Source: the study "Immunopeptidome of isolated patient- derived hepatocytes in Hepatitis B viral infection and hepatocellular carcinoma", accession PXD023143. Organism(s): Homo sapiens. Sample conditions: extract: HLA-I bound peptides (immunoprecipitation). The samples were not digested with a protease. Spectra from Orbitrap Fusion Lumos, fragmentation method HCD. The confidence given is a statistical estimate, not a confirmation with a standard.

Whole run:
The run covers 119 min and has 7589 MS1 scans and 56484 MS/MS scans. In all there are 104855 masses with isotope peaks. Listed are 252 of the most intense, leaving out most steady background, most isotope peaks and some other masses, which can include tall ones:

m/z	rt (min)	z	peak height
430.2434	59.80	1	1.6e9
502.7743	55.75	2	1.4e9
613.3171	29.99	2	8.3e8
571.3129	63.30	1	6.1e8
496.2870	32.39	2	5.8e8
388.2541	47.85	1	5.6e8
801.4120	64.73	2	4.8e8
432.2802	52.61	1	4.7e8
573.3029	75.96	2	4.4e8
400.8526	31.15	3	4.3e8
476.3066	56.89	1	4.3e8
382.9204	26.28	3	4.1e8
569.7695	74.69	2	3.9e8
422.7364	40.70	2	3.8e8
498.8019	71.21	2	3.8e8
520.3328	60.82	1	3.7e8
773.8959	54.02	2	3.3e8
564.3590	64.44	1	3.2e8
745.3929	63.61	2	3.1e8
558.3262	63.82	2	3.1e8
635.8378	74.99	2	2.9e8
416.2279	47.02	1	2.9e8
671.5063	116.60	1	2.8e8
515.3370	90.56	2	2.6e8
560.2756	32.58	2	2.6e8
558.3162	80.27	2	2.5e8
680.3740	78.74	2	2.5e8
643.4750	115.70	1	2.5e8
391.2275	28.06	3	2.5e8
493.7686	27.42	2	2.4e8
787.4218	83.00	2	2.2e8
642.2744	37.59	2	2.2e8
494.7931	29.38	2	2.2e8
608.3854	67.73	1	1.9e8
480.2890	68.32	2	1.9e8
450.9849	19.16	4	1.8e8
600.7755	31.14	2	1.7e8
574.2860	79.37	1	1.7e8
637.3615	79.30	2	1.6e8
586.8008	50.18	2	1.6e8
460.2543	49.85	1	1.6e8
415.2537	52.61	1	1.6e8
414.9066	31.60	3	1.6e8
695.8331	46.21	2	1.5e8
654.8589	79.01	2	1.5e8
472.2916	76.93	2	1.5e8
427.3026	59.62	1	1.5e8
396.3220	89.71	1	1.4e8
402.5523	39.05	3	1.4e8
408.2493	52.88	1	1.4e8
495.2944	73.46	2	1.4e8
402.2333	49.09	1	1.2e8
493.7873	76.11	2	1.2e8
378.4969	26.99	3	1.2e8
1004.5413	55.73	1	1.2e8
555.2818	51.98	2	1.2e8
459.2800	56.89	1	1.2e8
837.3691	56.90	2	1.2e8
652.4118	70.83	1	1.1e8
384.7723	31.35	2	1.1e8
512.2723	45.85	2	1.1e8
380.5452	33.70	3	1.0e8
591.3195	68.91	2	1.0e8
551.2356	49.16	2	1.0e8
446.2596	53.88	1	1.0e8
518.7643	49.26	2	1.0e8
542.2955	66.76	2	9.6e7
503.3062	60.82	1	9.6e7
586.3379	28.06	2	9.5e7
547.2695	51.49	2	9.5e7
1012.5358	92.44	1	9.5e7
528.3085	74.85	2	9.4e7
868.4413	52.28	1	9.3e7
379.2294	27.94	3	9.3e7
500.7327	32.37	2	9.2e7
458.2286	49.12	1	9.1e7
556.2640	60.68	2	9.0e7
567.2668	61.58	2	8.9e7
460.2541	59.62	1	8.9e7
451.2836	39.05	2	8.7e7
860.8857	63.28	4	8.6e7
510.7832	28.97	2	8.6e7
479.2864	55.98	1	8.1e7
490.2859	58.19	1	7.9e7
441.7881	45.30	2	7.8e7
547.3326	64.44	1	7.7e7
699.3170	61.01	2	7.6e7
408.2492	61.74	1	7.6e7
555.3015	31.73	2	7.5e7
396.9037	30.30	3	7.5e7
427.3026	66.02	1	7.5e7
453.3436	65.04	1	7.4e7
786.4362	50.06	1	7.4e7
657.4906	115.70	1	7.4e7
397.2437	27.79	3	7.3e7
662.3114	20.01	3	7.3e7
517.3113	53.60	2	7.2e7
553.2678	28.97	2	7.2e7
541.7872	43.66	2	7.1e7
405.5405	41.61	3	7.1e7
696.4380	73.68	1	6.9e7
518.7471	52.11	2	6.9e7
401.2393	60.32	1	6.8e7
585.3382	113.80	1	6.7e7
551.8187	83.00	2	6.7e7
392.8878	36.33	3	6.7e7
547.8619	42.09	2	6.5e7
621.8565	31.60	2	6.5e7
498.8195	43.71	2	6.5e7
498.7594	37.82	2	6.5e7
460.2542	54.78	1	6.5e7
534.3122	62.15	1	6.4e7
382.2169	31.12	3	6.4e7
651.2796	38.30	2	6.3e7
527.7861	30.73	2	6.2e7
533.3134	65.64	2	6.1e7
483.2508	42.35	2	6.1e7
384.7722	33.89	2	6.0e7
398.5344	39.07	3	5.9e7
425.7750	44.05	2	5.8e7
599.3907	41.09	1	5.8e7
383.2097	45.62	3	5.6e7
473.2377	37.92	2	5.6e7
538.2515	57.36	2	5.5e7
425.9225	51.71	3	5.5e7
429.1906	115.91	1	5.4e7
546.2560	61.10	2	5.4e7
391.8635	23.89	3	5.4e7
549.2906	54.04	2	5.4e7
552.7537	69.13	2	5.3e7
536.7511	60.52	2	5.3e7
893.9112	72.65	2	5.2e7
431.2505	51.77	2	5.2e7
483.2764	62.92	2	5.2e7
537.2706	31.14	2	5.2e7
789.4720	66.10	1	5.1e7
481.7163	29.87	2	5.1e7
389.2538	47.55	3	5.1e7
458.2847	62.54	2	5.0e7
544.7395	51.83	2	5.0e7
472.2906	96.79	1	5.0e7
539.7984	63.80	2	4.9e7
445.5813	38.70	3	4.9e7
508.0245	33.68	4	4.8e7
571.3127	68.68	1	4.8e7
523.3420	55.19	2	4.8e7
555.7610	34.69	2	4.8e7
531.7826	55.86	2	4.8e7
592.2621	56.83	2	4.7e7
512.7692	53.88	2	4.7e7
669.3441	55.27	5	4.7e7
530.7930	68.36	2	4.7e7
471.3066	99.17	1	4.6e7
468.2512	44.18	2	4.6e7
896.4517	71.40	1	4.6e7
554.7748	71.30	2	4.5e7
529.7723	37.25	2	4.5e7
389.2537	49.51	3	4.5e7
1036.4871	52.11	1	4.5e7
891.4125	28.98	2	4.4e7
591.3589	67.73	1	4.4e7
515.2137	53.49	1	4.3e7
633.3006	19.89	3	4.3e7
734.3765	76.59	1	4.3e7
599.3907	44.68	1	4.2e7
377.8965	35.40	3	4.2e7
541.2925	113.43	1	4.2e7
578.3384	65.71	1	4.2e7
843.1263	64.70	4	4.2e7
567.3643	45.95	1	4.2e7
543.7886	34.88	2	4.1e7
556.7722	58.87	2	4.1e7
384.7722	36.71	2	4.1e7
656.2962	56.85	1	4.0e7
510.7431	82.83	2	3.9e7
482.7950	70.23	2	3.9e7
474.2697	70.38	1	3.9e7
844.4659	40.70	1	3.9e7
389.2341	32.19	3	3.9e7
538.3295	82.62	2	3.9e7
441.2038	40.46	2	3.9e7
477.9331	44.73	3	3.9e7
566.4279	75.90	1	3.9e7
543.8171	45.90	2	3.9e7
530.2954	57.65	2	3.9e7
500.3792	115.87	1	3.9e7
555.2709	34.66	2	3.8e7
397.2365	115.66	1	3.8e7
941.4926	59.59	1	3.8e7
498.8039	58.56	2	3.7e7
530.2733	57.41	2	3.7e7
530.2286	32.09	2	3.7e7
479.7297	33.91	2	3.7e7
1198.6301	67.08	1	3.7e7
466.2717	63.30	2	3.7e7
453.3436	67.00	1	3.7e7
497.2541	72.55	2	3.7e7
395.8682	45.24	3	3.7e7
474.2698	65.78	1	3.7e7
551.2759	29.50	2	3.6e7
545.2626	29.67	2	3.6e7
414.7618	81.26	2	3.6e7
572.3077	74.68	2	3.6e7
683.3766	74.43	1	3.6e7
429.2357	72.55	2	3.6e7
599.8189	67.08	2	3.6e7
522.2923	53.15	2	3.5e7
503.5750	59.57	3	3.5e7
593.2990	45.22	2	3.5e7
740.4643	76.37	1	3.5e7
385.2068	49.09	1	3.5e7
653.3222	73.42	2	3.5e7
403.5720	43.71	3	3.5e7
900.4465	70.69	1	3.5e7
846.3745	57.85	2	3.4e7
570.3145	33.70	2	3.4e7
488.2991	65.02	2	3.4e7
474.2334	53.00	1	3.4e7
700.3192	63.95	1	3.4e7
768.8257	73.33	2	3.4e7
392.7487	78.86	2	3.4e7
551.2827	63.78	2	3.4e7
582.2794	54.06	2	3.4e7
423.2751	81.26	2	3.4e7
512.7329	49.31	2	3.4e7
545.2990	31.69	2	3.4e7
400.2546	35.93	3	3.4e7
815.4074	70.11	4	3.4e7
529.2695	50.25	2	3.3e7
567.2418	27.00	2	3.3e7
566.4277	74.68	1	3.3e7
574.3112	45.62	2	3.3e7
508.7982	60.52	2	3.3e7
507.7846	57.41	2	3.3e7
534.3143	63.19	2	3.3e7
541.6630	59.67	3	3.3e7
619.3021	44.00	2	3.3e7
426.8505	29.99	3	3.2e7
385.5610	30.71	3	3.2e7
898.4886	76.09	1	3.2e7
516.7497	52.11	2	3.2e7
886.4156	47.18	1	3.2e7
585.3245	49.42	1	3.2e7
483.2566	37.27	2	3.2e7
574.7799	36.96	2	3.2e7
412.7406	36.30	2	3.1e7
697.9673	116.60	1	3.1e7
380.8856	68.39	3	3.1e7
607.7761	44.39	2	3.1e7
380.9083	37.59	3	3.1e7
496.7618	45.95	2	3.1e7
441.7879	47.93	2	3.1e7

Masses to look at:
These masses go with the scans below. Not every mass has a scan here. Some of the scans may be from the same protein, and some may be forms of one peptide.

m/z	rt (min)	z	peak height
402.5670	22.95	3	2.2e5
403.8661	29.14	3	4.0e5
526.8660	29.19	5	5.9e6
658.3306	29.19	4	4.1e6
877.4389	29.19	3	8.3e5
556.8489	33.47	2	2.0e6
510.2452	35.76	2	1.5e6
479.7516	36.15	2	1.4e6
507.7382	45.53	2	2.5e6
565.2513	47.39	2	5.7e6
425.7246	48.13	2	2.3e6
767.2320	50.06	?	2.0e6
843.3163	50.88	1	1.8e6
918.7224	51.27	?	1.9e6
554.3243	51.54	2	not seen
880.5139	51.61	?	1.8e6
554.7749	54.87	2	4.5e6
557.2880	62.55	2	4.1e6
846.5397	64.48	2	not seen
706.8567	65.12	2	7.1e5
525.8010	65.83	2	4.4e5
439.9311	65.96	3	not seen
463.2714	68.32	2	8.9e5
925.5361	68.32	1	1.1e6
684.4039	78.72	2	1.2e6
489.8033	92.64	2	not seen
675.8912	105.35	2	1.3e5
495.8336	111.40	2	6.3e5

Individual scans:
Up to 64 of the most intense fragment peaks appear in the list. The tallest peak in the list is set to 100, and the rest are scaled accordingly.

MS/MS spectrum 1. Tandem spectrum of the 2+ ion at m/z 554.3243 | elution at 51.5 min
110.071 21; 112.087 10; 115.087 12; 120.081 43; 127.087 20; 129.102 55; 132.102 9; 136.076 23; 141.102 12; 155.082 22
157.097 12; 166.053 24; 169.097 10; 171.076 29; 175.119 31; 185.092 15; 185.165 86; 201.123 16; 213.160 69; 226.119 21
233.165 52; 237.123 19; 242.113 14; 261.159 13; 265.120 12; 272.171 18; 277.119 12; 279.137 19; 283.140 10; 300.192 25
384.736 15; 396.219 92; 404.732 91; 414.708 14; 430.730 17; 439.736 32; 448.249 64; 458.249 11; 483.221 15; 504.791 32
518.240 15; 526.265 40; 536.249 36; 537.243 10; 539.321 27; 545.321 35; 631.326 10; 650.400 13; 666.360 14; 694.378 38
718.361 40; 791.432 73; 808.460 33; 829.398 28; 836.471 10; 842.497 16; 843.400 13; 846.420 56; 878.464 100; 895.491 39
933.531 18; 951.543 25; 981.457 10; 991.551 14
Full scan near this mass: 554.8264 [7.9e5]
Fragment annotation: 175.119 (y1), 272.171 (y2), 458.249 (y3), 808.460 (y6), 404.732 (y6^2+), 895.491 (y7), 448.249 (y7^2+), 504.791 (y8^2+), 213.160 (b2), 300.192 (b3), 650.400 (b6), 836.471 (b7), 933.531 (b8), 694.378 (y5-NH3), 791.432 (y6-NH3), 396.219 (y6-NH3^2+), 878.464 (y7-NH3), 439.736 (y7-NH3^2+), 991.551 (y8-NH3), 185.165 (a2), 545.321 (p-H2O^2+), 157.097 (SP-CO internal), 185.092 (SP internal), 201.123 (LS internal), 112.087 (R-NH3 immonium)
Leading candidate: VLSPPRWPR
Match confidence: confident, 99%
Source protein: Transmembrane 9 superfamily member 2 (TM9SF2, Q99805)

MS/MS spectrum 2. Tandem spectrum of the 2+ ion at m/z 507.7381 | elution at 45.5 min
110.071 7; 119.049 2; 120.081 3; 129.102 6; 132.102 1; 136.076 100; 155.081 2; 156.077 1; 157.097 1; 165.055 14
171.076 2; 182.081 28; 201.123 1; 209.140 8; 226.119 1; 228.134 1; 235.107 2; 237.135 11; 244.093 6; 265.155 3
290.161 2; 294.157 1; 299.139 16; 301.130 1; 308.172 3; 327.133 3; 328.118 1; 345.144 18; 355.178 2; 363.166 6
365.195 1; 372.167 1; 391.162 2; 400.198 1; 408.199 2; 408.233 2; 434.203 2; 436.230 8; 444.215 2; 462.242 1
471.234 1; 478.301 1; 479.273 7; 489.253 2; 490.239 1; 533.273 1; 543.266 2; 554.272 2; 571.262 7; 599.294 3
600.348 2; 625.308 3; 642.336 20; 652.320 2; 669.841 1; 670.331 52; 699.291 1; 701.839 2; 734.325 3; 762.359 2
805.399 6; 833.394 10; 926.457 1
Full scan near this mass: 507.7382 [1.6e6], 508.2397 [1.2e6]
Fragment annotation: 182.081 (y1), 345.144 (y2), 237.135 (b2), 308.172 (b3), 365.195 (b4), 436.230 (b5), 670.331 (b7), 833.394 (b8), 327.133 (y2-H2O), 290.161 (b3-H2O), 489.253 (b6-H2O), 652.320 (b7-H2O), 408.199 (b8-H2O^2+), 209.140 (a2), 408.233 (a5), 642.336 (a7), 805.399 (a8), 228.134 (VAG internal), 235.107 (AY internal), 363.166 (GAAY internal), 110.071 (H immonium), 136.076 (Y immonium)
Leading candidate: HVAGAAYYY
Match confidence: fairly confident, 95%
Source protein: Cyanocobalamin reductase / alkylcobalamin dealkylase (MMACHC, Q9Y4U1)

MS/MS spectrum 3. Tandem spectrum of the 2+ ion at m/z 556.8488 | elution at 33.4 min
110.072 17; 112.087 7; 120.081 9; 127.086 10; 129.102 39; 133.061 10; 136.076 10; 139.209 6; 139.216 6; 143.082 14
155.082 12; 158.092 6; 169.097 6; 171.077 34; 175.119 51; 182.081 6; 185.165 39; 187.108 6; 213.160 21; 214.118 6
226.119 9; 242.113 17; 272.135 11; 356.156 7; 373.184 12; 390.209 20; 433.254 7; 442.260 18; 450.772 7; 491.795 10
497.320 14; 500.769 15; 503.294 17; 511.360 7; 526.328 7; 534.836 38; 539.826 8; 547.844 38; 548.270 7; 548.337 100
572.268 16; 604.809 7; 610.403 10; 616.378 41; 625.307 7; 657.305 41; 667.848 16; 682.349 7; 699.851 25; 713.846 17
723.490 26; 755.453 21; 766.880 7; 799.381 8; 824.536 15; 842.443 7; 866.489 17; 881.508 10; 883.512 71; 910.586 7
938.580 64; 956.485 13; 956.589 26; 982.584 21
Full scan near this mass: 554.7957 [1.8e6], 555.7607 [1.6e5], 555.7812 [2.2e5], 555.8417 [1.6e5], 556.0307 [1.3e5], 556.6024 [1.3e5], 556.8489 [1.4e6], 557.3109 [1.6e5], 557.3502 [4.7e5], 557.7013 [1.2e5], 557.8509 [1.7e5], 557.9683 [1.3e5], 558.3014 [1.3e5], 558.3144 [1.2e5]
Fragment annotation: 175.119 (y1), 390.209 (y3), 503.294 (y4), 616.378 (y5), 450.772 (y7^2+), 213.160 (b2), 497.320 (b4), 610.403 (b5), 723.490 (b6), 824.536 (b7), 938.580 (b8), 158.092 (y1-NH3), 272.135 (y2-NH3), 373.184 (y3-NH3), 755.453 (y6-NH3), 883.512 (y7-NH3), 442.260 (y7-NH3^2+), 982.584 (y8-NH3), 491.795 (y8-NH3^2+), 185.165 (a2), 910.586 (a8), 547.844 (p-H2O^2+), 548.337 (p-NH3^2+), 112.087 (R-NH3 immonium)
Leading candidate: IVQRIITNR
Match confidence: confident, 99%
Source protein: Ethanolamine-phosphate cytidylyltransferase (PCYT2, Q99447)

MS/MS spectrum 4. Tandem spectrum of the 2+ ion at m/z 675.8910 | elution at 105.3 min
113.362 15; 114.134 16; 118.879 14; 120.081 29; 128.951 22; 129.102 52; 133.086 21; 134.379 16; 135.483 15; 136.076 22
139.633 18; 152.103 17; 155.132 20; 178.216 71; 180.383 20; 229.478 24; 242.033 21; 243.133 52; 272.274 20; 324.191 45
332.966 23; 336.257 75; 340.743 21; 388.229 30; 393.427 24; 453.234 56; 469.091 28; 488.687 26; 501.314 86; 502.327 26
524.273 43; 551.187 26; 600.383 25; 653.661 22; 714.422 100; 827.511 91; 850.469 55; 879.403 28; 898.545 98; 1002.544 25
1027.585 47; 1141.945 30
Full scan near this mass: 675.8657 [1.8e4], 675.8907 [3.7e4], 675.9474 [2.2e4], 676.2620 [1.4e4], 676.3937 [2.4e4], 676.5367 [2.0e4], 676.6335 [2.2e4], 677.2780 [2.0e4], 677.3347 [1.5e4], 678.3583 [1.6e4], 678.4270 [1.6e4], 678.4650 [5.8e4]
Fragment annotation: 388.229 (y3), 501.314 (y4), 600.383 (y5), 714.422 (y6), 827.511 (y7), 898.545 (y8), 1027.585 (y9), 324.191 (b3), 453.234 (b4), 524.273 (b5), 850.469 (b8), 243.133 (LE internal)
Leading candidate: [Gln->pyro-Glu]-QVLEALNVLVNR
Match confidence: confident, 99%
Source protein: Ubiquitin/ISG15-conjugating enzyme E2 L6 (UBE2L6, O14933)

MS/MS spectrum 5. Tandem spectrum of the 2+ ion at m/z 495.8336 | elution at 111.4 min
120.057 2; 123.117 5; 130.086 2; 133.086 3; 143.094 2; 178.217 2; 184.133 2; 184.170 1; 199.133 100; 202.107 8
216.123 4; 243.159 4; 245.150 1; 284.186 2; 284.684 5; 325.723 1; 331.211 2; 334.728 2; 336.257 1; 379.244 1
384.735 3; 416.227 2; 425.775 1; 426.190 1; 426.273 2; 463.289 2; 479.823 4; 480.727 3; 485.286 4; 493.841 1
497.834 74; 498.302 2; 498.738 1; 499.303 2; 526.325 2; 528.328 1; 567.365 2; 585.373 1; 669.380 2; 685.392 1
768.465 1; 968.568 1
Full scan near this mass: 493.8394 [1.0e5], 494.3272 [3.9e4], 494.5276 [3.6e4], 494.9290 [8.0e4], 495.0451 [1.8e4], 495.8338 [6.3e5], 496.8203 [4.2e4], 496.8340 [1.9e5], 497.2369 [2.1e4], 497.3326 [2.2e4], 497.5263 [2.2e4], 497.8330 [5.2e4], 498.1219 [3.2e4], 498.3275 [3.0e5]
Fragment annotation: none
Leading candidate: none found

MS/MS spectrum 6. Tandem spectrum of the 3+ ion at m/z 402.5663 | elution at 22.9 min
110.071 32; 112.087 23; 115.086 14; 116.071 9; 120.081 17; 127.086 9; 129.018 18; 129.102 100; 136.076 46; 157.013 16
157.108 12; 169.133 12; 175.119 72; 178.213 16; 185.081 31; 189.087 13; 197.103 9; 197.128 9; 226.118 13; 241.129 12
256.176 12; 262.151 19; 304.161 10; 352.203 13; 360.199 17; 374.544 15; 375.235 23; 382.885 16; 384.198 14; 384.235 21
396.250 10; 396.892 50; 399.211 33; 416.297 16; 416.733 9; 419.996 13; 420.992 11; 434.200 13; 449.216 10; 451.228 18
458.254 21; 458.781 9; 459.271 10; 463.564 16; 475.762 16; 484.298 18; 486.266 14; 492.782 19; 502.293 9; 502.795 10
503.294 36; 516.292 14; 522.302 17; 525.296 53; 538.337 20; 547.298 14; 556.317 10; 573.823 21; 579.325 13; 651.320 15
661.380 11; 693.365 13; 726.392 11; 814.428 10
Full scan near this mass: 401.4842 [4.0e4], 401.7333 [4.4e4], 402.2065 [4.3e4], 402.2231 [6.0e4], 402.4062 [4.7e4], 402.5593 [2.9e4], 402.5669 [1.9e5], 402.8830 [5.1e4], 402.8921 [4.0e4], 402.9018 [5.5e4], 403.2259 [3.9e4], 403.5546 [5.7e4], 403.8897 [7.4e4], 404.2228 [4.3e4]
Fragment annotation: 175.119 (y1), 262.151 (y2), 375.235 (y3), 503.294 (y4), 475.762 (y7^2+), 525.296 (y8^2+), 256.176 (b2), 384.235 (b3), 547.298 (b4), 352.203 (b5^2+), 516.292 (b8^2+), 157.108 (y1-H2O), 486.266 (y4-NH3), 120.081 (b2-NH3^2+), 814.428 (b6-NH3), 396.892 (p-NH3^3+), 112.087 (R-NH3 immonium), 136.076 (Y immonium)
Leading candidate: RVQYRQISR
Match confidence: confident, 99%
Source protein: Rab proteins geranylgeranyltransferase component A 1 (CHM, P24386)
Looks chimeric with: RQNINKFER, 3+, precursor 402.22. Ions: 304.161 (y2), 399.211 (b3), 451.228 (y3), 579.325 (y4), 693.365 (y5)

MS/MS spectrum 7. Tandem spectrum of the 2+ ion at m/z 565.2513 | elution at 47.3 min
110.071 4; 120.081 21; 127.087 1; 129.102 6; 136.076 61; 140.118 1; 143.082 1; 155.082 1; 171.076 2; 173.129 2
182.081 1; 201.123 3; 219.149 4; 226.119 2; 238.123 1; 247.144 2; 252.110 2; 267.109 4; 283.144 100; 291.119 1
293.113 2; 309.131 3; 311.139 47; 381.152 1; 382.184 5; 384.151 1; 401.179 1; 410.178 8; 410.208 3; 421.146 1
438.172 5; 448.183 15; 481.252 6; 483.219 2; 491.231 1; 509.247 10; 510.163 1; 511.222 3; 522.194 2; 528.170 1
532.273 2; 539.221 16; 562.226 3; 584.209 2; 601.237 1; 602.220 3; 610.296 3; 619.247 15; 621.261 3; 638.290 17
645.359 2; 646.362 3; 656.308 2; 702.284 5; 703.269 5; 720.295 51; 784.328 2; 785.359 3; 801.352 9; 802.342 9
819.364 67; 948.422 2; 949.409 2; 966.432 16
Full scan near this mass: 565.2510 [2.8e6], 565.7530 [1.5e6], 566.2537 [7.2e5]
Fragment annotation: 182.081 (y1), 448.183 (y3), 562.226 (y4), 619.247 (y5), 720.295 (y6), 966.432 (y8), 311.139 (b2), 410.208 (b3), 948.422 (b8), 293.113 (y2-H2O), 601.237 (y5-H2O), 602.220 (y5-NH3), 702.284 (y6-H2O), 703.269 (y6-NH3), 401.179 (y7-H2O^2+), 949.409 (y8-NH3), 283.144 (a2), 173.129 (VT-CO internal), 201.123 (VT internal), 219.149 (FV-CO internal), 247.144 (FV internal), 252.110 (NH internal), 267.109 (HE internal), 309.131 (GNH internal), 381.152 (NHE internal), 410.178 (TGNH internal), 438.172 (GNHE internal), 110.071 (H immonium), 120.081 (F immonium), 136.076 (Y immonium)
Leading candidate: YFVTGNHEY
Match confidence: confident, 99%
Source protein: Transmembrane protein with metallophosphoesterase domain (TMPPE, Q6ZT21)

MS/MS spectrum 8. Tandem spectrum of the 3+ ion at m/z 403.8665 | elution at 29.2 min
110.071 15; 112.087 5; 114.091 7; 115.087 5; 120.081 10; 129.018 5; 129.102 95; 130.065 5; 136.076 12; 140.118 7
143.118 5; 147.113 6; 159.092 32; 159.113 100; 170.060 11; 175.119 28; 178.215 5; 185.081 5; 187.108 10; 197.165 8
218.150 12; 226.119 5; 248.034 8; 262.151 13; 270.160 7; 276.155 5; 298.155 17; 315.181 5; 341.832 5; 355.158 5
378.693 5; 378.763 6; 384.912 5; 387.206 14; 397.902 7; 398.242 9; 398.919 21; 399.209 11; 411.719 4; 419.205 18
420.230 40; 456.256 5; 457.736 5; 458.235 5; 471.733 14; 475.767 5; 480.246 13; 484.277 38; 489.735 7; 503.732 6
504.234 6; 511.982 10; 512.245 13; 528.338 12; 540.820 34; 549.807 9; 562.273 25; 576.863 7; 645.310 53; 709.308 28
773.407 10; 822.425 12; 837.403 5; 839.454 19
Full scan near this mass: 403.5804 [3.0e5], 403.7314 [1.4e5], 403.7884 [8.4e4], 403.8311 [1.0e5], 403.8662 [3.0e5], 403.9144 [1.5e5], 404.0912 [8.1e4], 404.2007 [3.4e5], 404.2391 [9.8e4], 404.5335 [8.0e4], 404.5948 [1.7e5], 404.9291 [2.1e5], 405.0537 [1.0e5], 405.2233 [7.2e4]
Fragment annotation: 175.119 (y1), 262.151 (y2), 399.209 (y3), 562.273 (y4), 709.308 (y5), 355.158 (y5^2+), 837.403 (y6), 419.205 (y6^2+), 512.245 (y7^2+), 341.832 (y7^3+), 187.108 (b2), 645.310 (y5-CH4SO), 773.407 (y6-CH4SO), 387.206 (y6-CH4SO^2+), 480.246 (y7-CH4SO^2+), 503.732 (y7-NH3^2+), 159.113 (a2), 110.071 (H immonium), 112.087 (R-NH3 immonium), 136.076 (Y immonium), 159.092 (W immonium), 504.234 (y7-NH3^2+ isotope)
Leading candidate: SVWKM[Oxidation]YHSR
Match confidence: confident, 99%
Source protein: Immediate early response gene 2 protein (IER2, Q9BTL4)

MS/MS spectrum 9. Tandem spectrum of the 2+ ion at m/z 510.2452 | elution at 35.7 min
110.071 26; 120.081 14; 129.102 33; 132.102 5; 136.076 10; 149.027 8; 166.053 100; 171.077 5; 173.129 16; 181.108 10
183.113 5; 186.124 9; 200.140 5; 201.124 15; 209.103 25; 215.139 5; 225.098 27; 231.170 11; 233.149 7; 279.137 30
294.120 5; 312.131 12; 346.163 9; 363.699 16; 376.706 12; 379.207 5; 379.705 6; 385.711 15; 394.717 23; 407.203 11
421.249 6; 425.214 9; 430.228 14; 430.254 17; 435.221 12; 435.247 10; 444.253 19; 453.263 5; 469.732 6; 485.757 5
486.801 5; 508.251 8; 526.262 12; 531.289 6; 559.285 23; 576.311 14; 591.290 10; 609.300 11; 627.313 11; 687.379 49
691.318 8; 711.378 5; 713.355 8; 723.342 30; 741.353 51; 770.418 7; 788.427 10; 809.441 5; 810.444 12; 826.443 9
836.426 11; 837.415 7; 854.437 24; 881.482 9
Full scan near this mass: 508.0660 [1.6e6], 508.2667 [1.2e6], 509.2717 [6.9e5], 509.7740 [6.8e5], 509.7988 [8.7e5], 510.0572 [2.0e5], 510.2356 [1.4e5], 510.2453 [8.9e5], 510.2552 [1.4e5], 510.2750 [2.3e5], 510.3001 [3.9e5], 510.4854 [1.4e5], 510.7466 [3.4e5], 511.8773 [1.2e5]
Fragment annotation: 166.053 (y1), 279.137 (y2), 225.098 (b2), 312.131 (b3), 425.214 (b4), 526.262 (b5), 627.313 (b6), 741.353 (b7), 854.437 (b8), 215.139 (y2-CH4SO), 430.228 (y4-CH4SO), 294.120 (b3-H2O), 407.203 (b4-H2O), 508.251 (b5-H2O), 609.300 (b6-H2O), 723.342 (b7-H2O), 836.426 (b8-H2O), 837.415 (b8-NH3), 713.355 (a7), 826.443 (a8), 173.129 (SL-CO internal), 183.113 (SL-H2O internal), 201.124 (SL internal), 110.071 (H immonium)
Leading candidate: SHSLTTNIM[Oxidation]
Match confidence: confident, 99%
Source protein: Fibrinogen alpha chain (FGA, P02671)

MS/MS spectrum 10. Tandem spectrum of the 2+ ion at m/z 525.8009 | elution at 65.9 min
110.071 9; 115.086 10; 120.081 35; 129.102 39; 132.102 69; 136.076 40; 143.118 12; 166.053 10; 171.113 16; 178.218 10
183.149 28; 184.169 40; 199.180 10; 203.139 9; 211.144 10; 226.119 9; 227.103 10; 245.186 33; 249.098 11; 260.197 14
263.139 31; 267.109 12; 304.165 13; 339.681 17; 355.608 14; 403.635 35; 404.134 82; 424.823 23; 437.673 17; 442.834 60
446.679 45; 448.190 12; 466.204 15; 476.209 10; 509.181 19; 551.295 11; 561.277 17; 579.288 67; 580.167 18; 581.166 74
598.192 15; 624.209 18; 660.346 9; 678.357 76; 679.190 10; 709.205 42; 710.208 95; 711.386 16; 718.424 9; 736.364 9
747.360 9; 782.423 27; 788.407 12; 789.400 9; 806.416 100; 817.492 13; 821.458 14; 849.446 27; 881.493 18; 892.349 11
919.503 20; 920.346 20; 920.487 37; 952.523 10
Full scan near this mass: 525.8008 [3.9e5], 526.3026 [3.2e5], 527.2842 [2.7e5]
Fragment annotation: 132.102 (y1), 245.186 (y2), 267.109 (b2), 466.204 (b4), 579.288 (b5), 678.357 (b6), 339.681 (b6^2+), 806.416 (b7), 919.503 (b8), 249.098 (b2-H2O), 448.190 (b4-H2O), 561.277 (b5-H2O), 660.346 (b6-H2O), 788.407 (b7-H2O), 551.295 (a5), 110.071 (H immonium)
Leading candidate: EHAQLVQII
Match confidence: confident, 99%
Source protein: Peroxisome proliferator-activated receptor alpha (PPARA, Q07869)

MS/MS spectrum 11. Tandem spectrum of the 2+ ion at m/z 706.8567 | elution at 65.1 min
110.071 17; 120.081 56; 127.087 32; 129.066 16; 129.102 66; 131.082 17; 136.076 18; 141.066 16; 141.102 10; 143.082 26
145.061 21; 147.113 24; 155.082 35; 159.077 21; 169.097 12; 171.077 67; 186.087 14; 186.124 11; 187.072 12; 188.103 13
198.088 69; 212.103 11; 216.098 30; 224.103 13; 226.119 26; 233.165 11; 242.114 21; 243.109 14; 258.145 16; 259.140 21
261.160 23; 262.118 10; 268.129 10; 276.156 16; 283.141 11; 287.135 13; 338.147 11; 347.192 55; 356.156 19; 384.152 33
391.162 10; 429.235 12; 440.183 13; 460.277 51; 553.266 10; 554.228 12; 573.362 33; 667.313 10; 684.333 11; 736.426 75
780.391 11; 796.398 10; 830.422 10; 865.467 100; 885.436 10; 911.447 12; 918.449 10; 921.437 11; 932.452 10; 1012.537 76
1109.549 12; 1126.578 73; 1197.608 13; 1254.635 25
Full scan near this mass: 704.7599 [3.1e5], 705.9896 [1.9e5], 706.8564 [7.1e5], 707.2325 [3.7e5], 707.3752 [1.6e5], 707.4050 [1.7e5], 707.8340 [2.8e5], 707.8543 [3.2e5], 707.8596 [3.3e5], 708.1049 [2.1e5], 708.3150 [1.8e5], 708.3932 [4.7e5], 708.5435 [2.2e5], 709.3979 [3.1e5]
Fragment annotation: 147.113 (y1), 276.156 (y2), 347.192 (y3), 460.277 (y4), 573.362 (y5), 736.426 (y6), 865.467 (y7), 1012.537 (y8), 1126.578 (y9), 1197.608 (y10), 1254.635 (y11), 159.077 (b2), 216.098 (b3), 287.135 (b4), 129.102 (y1-H2O), 258.145 (y2-H2O), 1109.549 (y9-NH3), 141.066 (b2-H2O), 198.088 (b3-H2O), 384.152 (b5-NH3), 131.082 (a2), 188.103 (a3), 259.140 (a4), 129.066 (GA internal), 145.061 (SG internal), 186.087 (AN internal), 243.109 (GAN internal), 262.118 (NF internal), 391.162 (NFE internal), 440.183 (FEY internal), 553.266 (FEYI internal), 554.228 (NFEY internal), 120.081 (F immonium), 136.076 (Y immonium)
Leading candidate: ASGANFEYIIAEK
Match confidence: confident, 99%
Source protein: Enoyl-CoA hydratase, mitochondrial (ECHS1, P30084)

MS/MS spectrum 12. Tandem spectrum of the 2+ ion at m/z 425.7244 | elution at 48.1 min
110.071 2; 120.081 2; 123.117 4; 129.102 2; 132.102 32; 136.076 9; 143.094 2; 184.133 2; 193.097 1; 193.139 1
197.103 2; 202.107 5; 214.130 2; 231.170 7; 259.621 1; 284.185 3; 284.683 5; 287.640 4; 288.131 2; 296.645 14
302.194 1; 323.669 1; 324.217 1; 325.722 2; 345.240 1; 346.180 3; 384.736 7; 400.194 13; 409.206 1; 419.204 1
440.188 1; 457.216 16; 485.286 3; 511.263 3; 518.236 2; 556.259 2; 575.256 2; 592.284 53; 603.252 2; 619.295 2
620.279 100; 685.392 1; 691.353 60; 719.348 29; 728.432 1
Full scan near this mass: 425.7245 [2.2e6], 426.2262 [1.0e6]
Fragment annotation: 132.102 (y1), 231.170 (y2), 214.130 (b2), 400.194 (b4), 457.216 (b5), 620.279 (b6), 719.348 (b7), 197.103 (b2-NH3), 440.188 (b5-NH3), 603.252 (b6-NH3), 592.284 (a6), 691.353 (a7), 136.076 (Y immonium)
Leading candidate: GRADGYVL
Match confidence: confident, 99%
Source protein: Small ribosomal subunit protein eS8 (RPS8, P62241)

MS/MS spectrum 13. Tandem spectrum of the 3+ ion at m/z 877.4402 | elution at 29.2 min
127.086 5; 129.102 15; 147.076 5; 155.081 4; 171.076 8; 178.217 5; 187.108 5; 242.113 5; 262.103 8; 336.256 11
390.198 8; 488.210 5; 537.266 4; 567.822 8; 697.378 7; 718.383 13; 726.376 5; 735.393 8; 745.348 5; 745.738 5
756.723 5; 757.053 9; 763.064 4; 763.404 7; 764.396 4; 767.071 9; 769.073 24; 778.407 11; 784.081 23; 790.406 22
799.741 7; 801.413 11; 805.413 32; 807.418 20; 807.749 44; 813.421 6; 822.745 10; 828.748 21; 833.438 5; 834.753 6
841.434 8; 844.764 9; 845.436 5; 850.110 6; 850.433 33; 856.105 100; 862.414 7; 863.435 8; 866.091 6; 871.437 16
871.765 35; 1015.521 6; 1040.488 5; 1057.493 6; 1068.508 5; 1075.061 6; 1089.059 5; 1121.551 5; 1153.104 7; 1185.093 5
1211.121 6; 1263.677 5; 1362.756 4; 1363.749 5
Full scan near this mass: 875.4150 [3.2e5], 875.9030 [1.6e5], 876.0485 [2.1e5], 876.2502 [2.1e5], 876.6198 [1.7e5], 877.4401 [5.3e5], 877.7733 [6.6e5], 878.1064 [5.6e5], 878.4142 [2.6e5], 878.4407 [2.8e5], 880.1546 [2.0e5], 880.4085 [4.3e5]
Fragment annotation: 147.076 (y1), 262.103 (y2), 390.198 (y3), 537.266 (y4), 850.433 (y7), 567.822 (y9^2+), 1263.677 (y10), 1362.756 (y11), 767.071 (y19^3+), 805.413 (y20^3+), 488.210 (b4), 745.348 (b6), 1185.093 (b20^2+), 1057.493 (b10-CH4SO), 856.105 (p-CH4SO^3+), 871.437 (p-H2O^3+), 871.765 (p-NH3^3+), 1363.749 (y11 isotope)
Leading candidate: TDDRKEGM[Oxidation]TAFVEKRKANFKDQ
Match confidence: fairly confident, 90%
Source protein: Enoyl-CoA hydratase, mitochondrial (ECHS1, P30084)

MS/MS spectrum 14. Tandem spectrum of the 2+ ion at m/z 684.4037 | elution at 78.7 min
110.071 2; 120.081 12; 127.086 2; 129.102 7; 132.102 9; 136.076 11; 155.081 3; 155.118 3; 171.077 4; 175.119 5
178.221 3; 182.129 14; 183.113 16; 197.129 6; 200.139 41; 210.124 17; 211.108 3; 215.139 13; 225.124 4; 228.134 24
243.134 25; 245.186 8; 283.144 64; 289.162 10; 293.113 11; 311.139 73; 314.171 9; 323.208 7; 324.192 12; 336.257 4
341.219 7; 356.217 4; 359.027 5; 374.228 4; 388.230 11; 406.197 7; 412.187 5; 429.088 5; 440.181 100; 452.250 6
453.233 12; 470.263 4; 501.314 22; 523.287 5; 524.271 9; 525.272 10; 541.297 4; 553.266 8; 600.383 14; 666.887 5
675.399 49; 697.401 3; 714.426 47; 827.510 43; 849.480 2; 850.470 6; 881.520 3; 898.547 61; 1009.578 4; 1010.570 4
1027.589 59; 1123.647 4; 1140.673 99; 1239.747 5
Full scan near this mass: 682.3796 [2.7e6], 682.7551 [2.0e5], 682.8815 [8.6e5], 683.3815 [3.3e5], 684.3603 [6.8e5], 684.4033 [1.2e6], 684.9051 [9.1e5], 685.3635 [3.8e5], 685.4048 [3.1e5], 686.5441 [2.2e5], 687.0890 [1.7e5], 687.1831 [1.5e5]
Against scan 4, the neutral mass is about 17.03 Da heavier. The peaks in common include that scan's y3, y4, y5, y6, y7, y8 and y9. Shifted by that mass: scan 4's b3 to 341.219, b4 to 470.263, b5 to 541.297.
Fragment annotation: 175.119 (y1), 289.162 (y2), 388.230 (y3), 501.314 (y4), 600.383 (y5), 714.426 (y6), 827.510 (y7), 898.547 (y8), 1027.589 (y9), 1140.673 (y10), 1239.747 (y11), 228.134 (b2), 341.219 (b3), 470.263 (b4), 541.297 (b5), 697.401 (y6-NH3), 881.520 (y8-NH3), 1009.578 (y9-H2O), 1010.570 (y9-NH3), 1123.647 (y10-NH3), 210.124 (b2-H2O), 211.108 (b2-NH3), 323.208 (b3-H2O), 324.192 (b3-NH3), 452.250 (b4-H2O), 453.233 (b4-NH3), 523.287 (b5-H2O), 524.271 (b5-NH3), 849.480 (b8-H2O), 850.470 (b8-NH3), 200.139 (a2), 675.399 (p-H2O^2+), 215.139 (LE-CO internal), 225.124 (LE-H2O internal), 243.134 (LE internal), 314.171 (LEA internal)
Leading candidate: QVLEALNVLVNR
Match confidence: confident, 99%
Source protein: Ubiquitin/ISG15-conjugating enzyme E2 L6 (UBE2L6, O14933)

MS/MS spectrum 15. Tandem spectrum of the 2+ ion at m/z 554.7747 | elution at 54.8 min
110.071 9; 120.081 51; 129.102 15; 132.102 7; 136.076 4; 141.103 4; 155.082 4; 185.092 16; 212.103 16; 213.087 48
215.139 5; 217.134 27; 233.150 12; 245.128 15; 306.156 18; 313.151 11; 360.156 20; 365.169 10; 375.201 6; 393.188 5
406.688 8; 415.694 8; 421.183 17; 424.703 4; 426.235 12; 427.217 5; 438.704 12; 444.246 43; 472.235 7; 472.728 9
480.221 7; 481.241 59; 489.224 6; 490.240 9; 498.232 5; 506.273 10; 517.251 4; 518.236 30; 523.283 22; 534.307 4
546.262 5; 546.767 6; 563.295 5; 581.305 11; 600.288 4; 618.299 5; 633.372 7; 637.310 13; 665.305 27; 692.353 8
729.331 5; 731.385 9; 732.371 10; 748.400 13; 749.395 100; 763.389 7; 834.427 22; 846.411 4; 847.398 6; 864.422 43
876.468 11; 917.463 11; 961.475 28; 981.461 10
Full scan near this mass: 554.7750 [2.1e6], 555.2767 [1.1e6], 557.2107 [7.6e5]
Fragment annotation: 132.102 (y1), 233.150 (y2), 444.246 (y4), 581.305 (y5), 749.395 (y7), 375.201 (y7^2+), 864.422 (y8), 961.475 (y9), 481.241 (y9^2+), 245.128 (b2), 360.156 (b3), 665.305 (b6), 438.704 (b8^2+), 489.224 (b9^2+), 215.139 (y2-H2O), 426.235 (y4-H2O), 427.217 (y4-NH3), 563.295 (y5-H2O), 731.385 (y7-H2O), 732.371 (y7-NH3), 846.411 (y8-H2O), 847.398 (y8-NH3), 472.235 (y9-H2O^2+), 472.728 (y9-NH3^2+), 480.221 (b9-H2O^2+), 217.134 (a2), 637.310 (a6), 546.262 (p-NH3^2+), 185.092 (PD-CO internal), 212.103 (PN internal), 213.087 (PD internal), 306.156 (PAH internal), 313.151 (PNT internal), 421.183 (DPAH internal), 517.251 (PAHPN internal), 518.236 (PDPAH internal), 618.299 (PAHPNT internal), 110.071 (H immonium), 120.081 (F immonium), 546.767 (p-NH3^2+ isotope)
Leading candidate: FPDPAHPNTL
Match confidence: confident, 99%
Source protein: Transferrin receptor protein 2 (TFR2, Q9UP52)

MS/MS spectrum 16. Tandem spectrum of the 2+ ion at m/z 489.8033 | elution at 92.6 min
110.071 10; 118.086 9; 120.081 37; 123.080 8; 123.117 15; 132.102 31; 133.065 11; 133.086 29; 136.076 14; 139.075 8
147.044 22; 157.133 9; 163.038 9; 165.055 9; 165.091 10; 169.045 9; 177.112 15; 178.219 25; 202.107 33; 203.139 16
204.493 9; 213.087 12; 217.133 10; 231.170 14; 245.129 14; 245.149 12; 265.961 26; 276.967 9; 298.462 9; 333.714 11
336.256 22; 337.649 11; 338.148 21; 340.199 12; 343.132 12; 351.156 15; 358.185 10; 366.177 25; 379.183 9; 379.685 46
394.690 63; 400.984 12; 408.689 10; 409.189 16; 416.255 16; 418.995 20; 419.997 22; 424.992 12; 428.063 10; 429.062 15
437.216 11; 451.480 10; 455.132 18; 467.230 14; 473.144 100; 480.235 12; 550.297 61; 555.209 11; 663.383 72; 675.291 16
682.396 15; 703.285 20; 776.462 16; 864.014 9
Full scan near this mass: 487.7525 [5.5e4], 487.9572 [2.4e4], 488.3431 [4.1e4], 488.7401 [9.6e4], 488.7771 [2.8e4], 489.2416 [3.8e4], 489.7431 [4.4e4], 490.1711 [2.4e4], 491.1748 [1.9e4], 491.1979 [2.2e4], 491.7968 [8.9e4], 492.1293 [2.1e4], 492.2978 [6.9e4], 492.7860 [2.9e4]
Fragment annotation: 132.102 (y1), 203.139 (y2), 366.177 (b3), 437.216 (b4), 550.297 (b5), 663.383 (b6), 776.462 (b7), 110.071 (H immonium)
Leading candidate: HIDAIILAL
Match confidence: fairly confident, 90%
Source protein: Protein DENND6A (DENND6A, Q8IWF6)

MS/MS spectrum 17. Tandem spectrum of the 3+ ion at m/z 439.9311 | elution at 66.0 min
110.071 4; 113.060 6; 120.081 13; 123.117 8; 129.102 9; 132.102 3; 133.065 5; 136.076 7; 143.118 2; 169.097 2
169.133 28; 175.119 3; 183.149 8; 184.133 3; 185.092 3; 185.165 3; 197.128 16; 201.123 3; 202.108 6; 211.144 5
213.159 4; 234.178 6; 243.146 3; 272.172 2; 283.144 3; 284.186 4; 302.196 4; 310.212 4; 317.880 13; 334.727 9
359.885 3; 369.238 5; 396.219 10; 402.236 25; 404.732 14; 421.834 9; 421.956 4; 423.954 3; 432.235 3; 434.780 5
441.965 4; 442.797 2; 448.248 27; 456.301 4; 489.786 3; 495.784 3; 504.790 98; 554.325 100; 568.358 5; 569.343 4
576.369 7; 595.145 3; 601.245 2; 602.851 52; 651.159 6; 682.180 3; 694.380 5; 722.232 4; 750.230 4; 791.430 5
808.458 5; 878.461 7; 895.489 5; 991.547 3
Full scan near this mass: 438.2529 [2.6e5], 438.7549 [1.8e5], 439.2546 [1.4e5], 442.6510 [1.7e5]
Relative to scan 1, the neutral mass is about 210.14 Da heavier. The peaks in common include scan 1's y1, y2, y6, y6^2+, y7, y7^2+ and y8^2+.
Fragment annotation: 175.119 (y1), 272.172 (y2), 808.458 (y6), 404.732 (y6^2+), 895.489 (y7), 448.248 (y7^2+), 504.790 (y8^2+), 554.325 (y9^2+), 602.851 (y10^2+), 402.236 (y10^3+), 211.144 (b2), 310.212 (b3), 694.380 (y5-NH3), 791.430 (y6-NH3), 396.219 (y6-NH3^2+), 878.461 (y7-NH3), 991.547 (y8-NH3), 495.784 (y8-H2O^2+), 183.149 (a2), 169.133 (PV-CO internal), 185.092 (SP internal), 185.165 (VL-CO internal), 197.128 (PV internal), 201.123 (LS internal), 213.159 (VL internal)
Leading candidate: LPVLSPPRWPR
Match confidence: confident, 99%
Source protein: Transmembrane 9 superfamily member 2 (TM9SF2, Q99805)

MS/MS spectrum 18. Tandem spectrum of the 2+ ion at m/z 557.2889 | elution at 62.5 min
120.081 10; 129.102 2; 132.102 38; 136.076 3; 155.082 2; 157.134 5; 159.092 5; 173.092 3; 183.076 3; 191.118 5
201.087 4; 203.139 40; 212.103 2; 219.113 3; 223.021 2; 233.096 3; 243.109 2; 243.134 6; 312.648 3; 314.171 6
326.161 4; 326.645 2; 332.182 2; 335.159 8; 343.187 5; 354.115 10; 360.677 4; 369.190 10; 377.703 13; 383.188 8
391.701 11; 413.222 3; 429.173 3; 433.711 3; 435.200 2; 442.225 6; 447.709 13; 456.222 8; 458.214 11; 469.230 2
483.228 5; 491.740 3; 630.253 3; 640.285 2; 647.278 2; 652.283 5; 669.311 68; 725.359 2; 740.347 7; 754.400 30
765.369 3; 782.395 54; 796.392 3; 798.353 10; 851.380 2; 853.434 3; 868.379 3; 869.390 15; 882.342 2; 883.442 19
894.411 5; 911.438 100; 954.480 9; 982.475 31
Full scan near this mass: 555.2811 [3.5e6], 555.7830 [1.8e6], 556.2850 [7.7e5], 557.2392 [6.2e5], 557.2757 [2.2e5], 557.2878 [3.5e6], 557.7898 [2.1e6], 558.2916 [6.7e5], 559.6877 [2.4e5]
Fragment annotation: 132.102 (y1), 203.139 (y2), 332.182 (y3), 343.187 (b2), 458.214 (b3), 669.311 (b5), 335.159 (b5^2+), 782.395 (b6), 391.701 (b6^2+), 911.438 (b7), 456.222 (b7^2+), 982.475 (b8), 491.740 (b8^2+), 314.171 (y3-H2O), 326.161 (b2-NH3), 652.283 (b5-NH3), 326.645 (b5-NH3^2+), 765.369 (b6-NH3), 383.188 (b6-NH3^2+), 894.411 (b7-NH3), 447.709 (b7-NH3^2+), 483.228 (b8-NH3^2+), 754.400 (a6), 883.442 (a7), 954.480 (a8), 173.092 (EA-CO internal), 183.076 (EA-H2O internal), 201.087 (EA internal), 212.103 (PN internal), 243.134 (IE internal), 369.190 (RDP internal), 159.092 (W immonium)
Leading candidate: WRDPNIEAL
Match confidence: confident, 99%
Source protein: Fasciculation and elongation protein zeta-1 (FEZ1, Q99689)

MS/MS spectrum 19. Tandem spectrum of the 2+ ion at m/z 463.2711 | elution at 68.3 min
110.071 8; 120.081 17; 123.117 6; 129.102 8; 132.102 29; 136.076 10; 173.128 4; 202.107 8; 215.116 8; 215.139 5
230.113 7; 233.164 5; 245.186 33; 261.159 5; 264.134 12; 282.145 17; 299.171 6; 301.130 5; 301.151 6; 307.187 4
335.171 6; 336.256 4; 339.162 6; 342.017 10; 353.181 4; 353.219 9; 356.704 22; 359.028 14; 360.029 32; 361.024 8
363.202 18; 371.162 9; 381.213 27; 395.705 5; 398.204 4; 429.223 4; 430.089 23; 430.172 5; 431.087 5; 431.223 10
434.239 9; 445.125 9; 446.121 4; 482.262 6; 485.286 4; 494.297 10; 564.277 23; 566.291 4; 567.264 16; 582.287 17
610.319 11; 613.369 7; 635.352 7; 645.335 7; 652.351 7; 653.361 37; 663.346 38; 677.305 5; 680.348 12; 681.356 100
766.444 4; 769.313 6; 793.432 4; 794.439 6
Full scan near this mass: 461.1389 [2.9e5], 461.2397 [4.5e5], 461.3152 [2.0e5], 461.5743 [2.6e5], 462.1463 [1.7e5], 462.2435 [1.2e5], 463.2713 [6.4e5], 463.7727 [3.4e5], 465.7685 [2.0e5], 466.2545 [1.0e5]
Fragment annotation: 132.102 (y1), 245.186 (y2), 230.113 (b2), 301.151 (b3), 398.204 (b4), 582.287 (b6), 681.356 (b7), 794.439 (b8), 564.277 (b6-H2O), 663.346 (b7-H2O), 653.361 (a7), 766.444 (a8), 264.134 (PPS-H2O internal), 282.145 (PPS internal), 353.181 (APPS internal), 381.213 (PPSV internal), 494.297 (PPSVI internal)
Leading candidate: TQAPPSVIL
Match confidence: confident, 99%
Source protein: Protein DENND6A (DENND6A, Q8IWF6)

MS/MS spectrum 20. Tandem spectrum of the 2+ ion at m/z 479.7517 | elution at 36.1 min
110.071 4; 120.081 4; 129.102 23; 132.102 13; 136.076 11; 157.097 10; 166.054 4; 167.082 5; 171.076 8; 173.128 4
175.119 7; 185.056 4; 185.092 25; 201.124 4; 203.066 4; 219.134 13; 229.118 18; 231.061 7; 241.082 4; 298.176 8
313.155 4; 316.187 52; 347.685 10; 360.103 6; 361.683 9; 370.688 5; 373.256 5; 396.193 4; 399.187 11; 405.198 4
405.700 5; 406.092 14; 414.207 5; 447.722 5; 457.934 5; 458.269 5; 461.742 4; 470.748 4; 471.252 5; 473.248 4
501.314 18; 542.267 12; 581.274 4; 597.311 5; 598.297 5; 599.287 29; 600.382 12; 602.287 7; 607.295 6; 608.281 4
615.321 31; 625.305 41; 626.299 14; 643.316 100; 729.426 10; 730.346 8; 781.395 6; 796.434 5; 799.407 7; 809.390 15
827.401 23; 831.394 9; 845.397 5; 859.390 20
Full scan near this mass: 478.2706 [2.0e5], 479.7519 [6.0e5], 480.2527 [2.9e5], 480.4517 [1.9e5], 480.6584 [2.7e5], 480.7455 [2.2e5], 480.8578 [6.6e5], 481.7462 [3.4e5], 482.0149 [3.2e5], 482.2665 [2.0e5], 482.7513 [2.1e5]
Fragment annotation: 132.102 (y1), 219.134 (y2), 316.187 (y3), 414.207 (b3), 542.267 (b5), 643.316 (b6), 370.688 (b7^2+), 827.401 (b8), 201.124 (y2-H2O), 298.176 (y3-H2O), 625.305 (b6-H2O), 313.155 (b6-H2O^2+), 361.683 (b7-H2O^2+), 809.390 (b8-H2O), 405.198 (b8-H2O^2+), 615.321 (a6), 799.407 (a8), 470.748 (p-H2O^2+), 157.097 (PS-CO internal), 167.082 (PS-H2O internal), 185.092 (PS internal)
Leading candidate: QREAGTPSL
Match confidence: confident, 99%
Source protein: B-cell CLL/lymphoma 9-like protein (BCL9L, Q86UU0)

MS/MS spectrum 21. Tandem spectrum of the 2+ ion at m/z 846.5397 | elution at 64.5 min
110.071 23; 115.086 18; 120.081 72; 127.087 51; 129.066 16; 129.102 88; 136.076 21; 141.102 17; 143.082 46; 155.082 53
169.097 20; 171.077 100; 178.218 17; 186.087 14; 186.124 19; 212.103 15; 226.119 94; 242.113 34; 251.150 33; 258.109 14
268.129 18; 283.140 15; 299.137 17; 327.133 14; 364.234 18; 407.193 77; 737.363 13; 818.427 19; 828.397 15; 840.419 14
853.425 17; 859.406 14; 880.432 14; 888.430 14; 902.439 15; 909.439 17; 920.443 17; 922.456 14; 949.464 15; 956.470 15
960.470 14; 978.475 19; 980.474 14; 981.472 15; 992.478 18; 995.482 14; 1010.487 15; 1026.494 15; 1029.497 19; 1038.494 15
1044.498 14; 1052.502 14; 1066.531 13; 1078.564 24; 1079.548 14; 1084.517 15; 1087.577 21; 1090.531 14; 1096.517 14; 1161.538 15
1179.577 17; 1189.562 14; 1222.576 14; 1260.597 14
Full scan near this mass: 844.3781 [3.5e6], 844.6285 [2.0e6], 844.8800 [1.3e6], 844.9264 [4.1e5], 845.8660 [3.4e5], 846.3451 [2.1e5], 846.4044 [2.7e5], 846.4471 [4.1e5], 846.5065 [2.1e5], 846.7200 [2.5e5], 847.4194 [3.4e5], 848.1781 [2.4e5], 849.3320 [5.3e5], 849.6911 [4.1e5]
Fragment annotation: none
Leading candidate: unknown

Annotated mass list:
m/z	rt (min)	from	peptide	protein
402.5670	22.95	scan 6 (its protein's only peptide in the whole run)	RVQYRQISR	CHM (rests on one peptide)
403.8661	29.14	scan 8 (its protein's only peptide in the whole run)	SVWKM[Oxidation]YHSR	IER2 (rests on one peptide)
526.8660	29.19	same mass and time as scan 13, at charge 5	TDDRKEGM[Oxidation]TAFVEKRKANFKDQ	ECHS1
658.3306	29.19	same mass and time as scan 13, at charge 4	TDDRKEGM[Oxidation]TAFVEKRKANFKDQ	ECHS1
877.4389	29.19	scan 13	TDDRKEGM[Oxidation]TAFVEKRKANFKDQ	ECHS1
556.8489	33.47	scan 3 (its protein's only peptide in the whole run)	IVQRIITNR	PCYT2 (rests on one peptide)
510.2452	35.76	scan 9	SHSLTTNIM[Oxidation]	FGA
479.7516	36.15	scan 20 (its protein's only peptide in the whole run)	QREAGTPSL	BCL9L (rests on one peptide)
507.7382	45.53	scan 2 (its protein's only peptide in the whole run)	HVAGAAYYY	MMACHC (rests on one peptide)
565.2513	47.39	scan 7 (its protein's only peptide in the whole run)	YFVTGNHEY	TMPPE (rests on one peptide)
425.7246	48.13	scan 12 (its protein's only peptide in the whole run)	GRADGYVL	RPS8 (rests on one peptide)
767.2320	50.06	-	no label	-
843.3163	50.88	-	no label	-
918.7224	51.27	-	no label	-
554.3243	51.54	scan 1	VLSPPRWPR	TM9SF2
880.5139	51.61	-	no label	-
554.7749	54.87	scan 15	FPDPAHPNTL	TFR2
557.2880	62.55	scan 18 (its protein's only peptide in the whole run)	WRDPNIEAL	FEZ1 (rests on one peptide)
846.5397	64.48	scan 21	no label	-
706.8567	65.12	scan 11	ASGANFEYIIAEK	ECHS1
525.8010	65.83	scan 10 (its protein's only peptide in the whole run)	EHAQLVQII	PPARA (rests on one peptide)
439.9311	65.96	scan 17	LPVLSPPRWPR	TM9SF2
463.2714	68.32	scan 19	TQAPPSVIL	DENND6A
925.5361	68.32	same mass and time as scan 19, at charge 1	TQAPPSVIL	DENND6A
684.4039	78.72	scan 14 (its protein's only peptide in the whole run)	QVLEALNVLVNR	UBE2L6 (rests on one peptide)
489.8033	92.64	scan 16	HIDAIILAL	DENND6A
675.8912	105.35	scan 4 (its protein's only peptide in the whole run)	[Gln->pyro-Glu]-QVLEALNVLVNR	UBE2L6 (rests on one peptide)
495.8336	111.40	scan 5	no label	-

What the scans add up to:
- Scans 1 and 17: 2 peptides of Transmembrane 9 superfamily member 2 (TM9SF2, Q99805). These scans cover residues 5-15 of its 663 residues.
- Scans 11 and 13: 2 peptides of Enoyl-CoA hydratase, mitochondrial (ECHS1, P30084). These scans cover residues 28-40 and 269-290 of its 290 residues.
- Scans 16 and 19: 2 peptides of Protein DENND6A (DENND6A, Q8IWF6). These scans cover residues 343-351 and 586-594 of its 608 residues.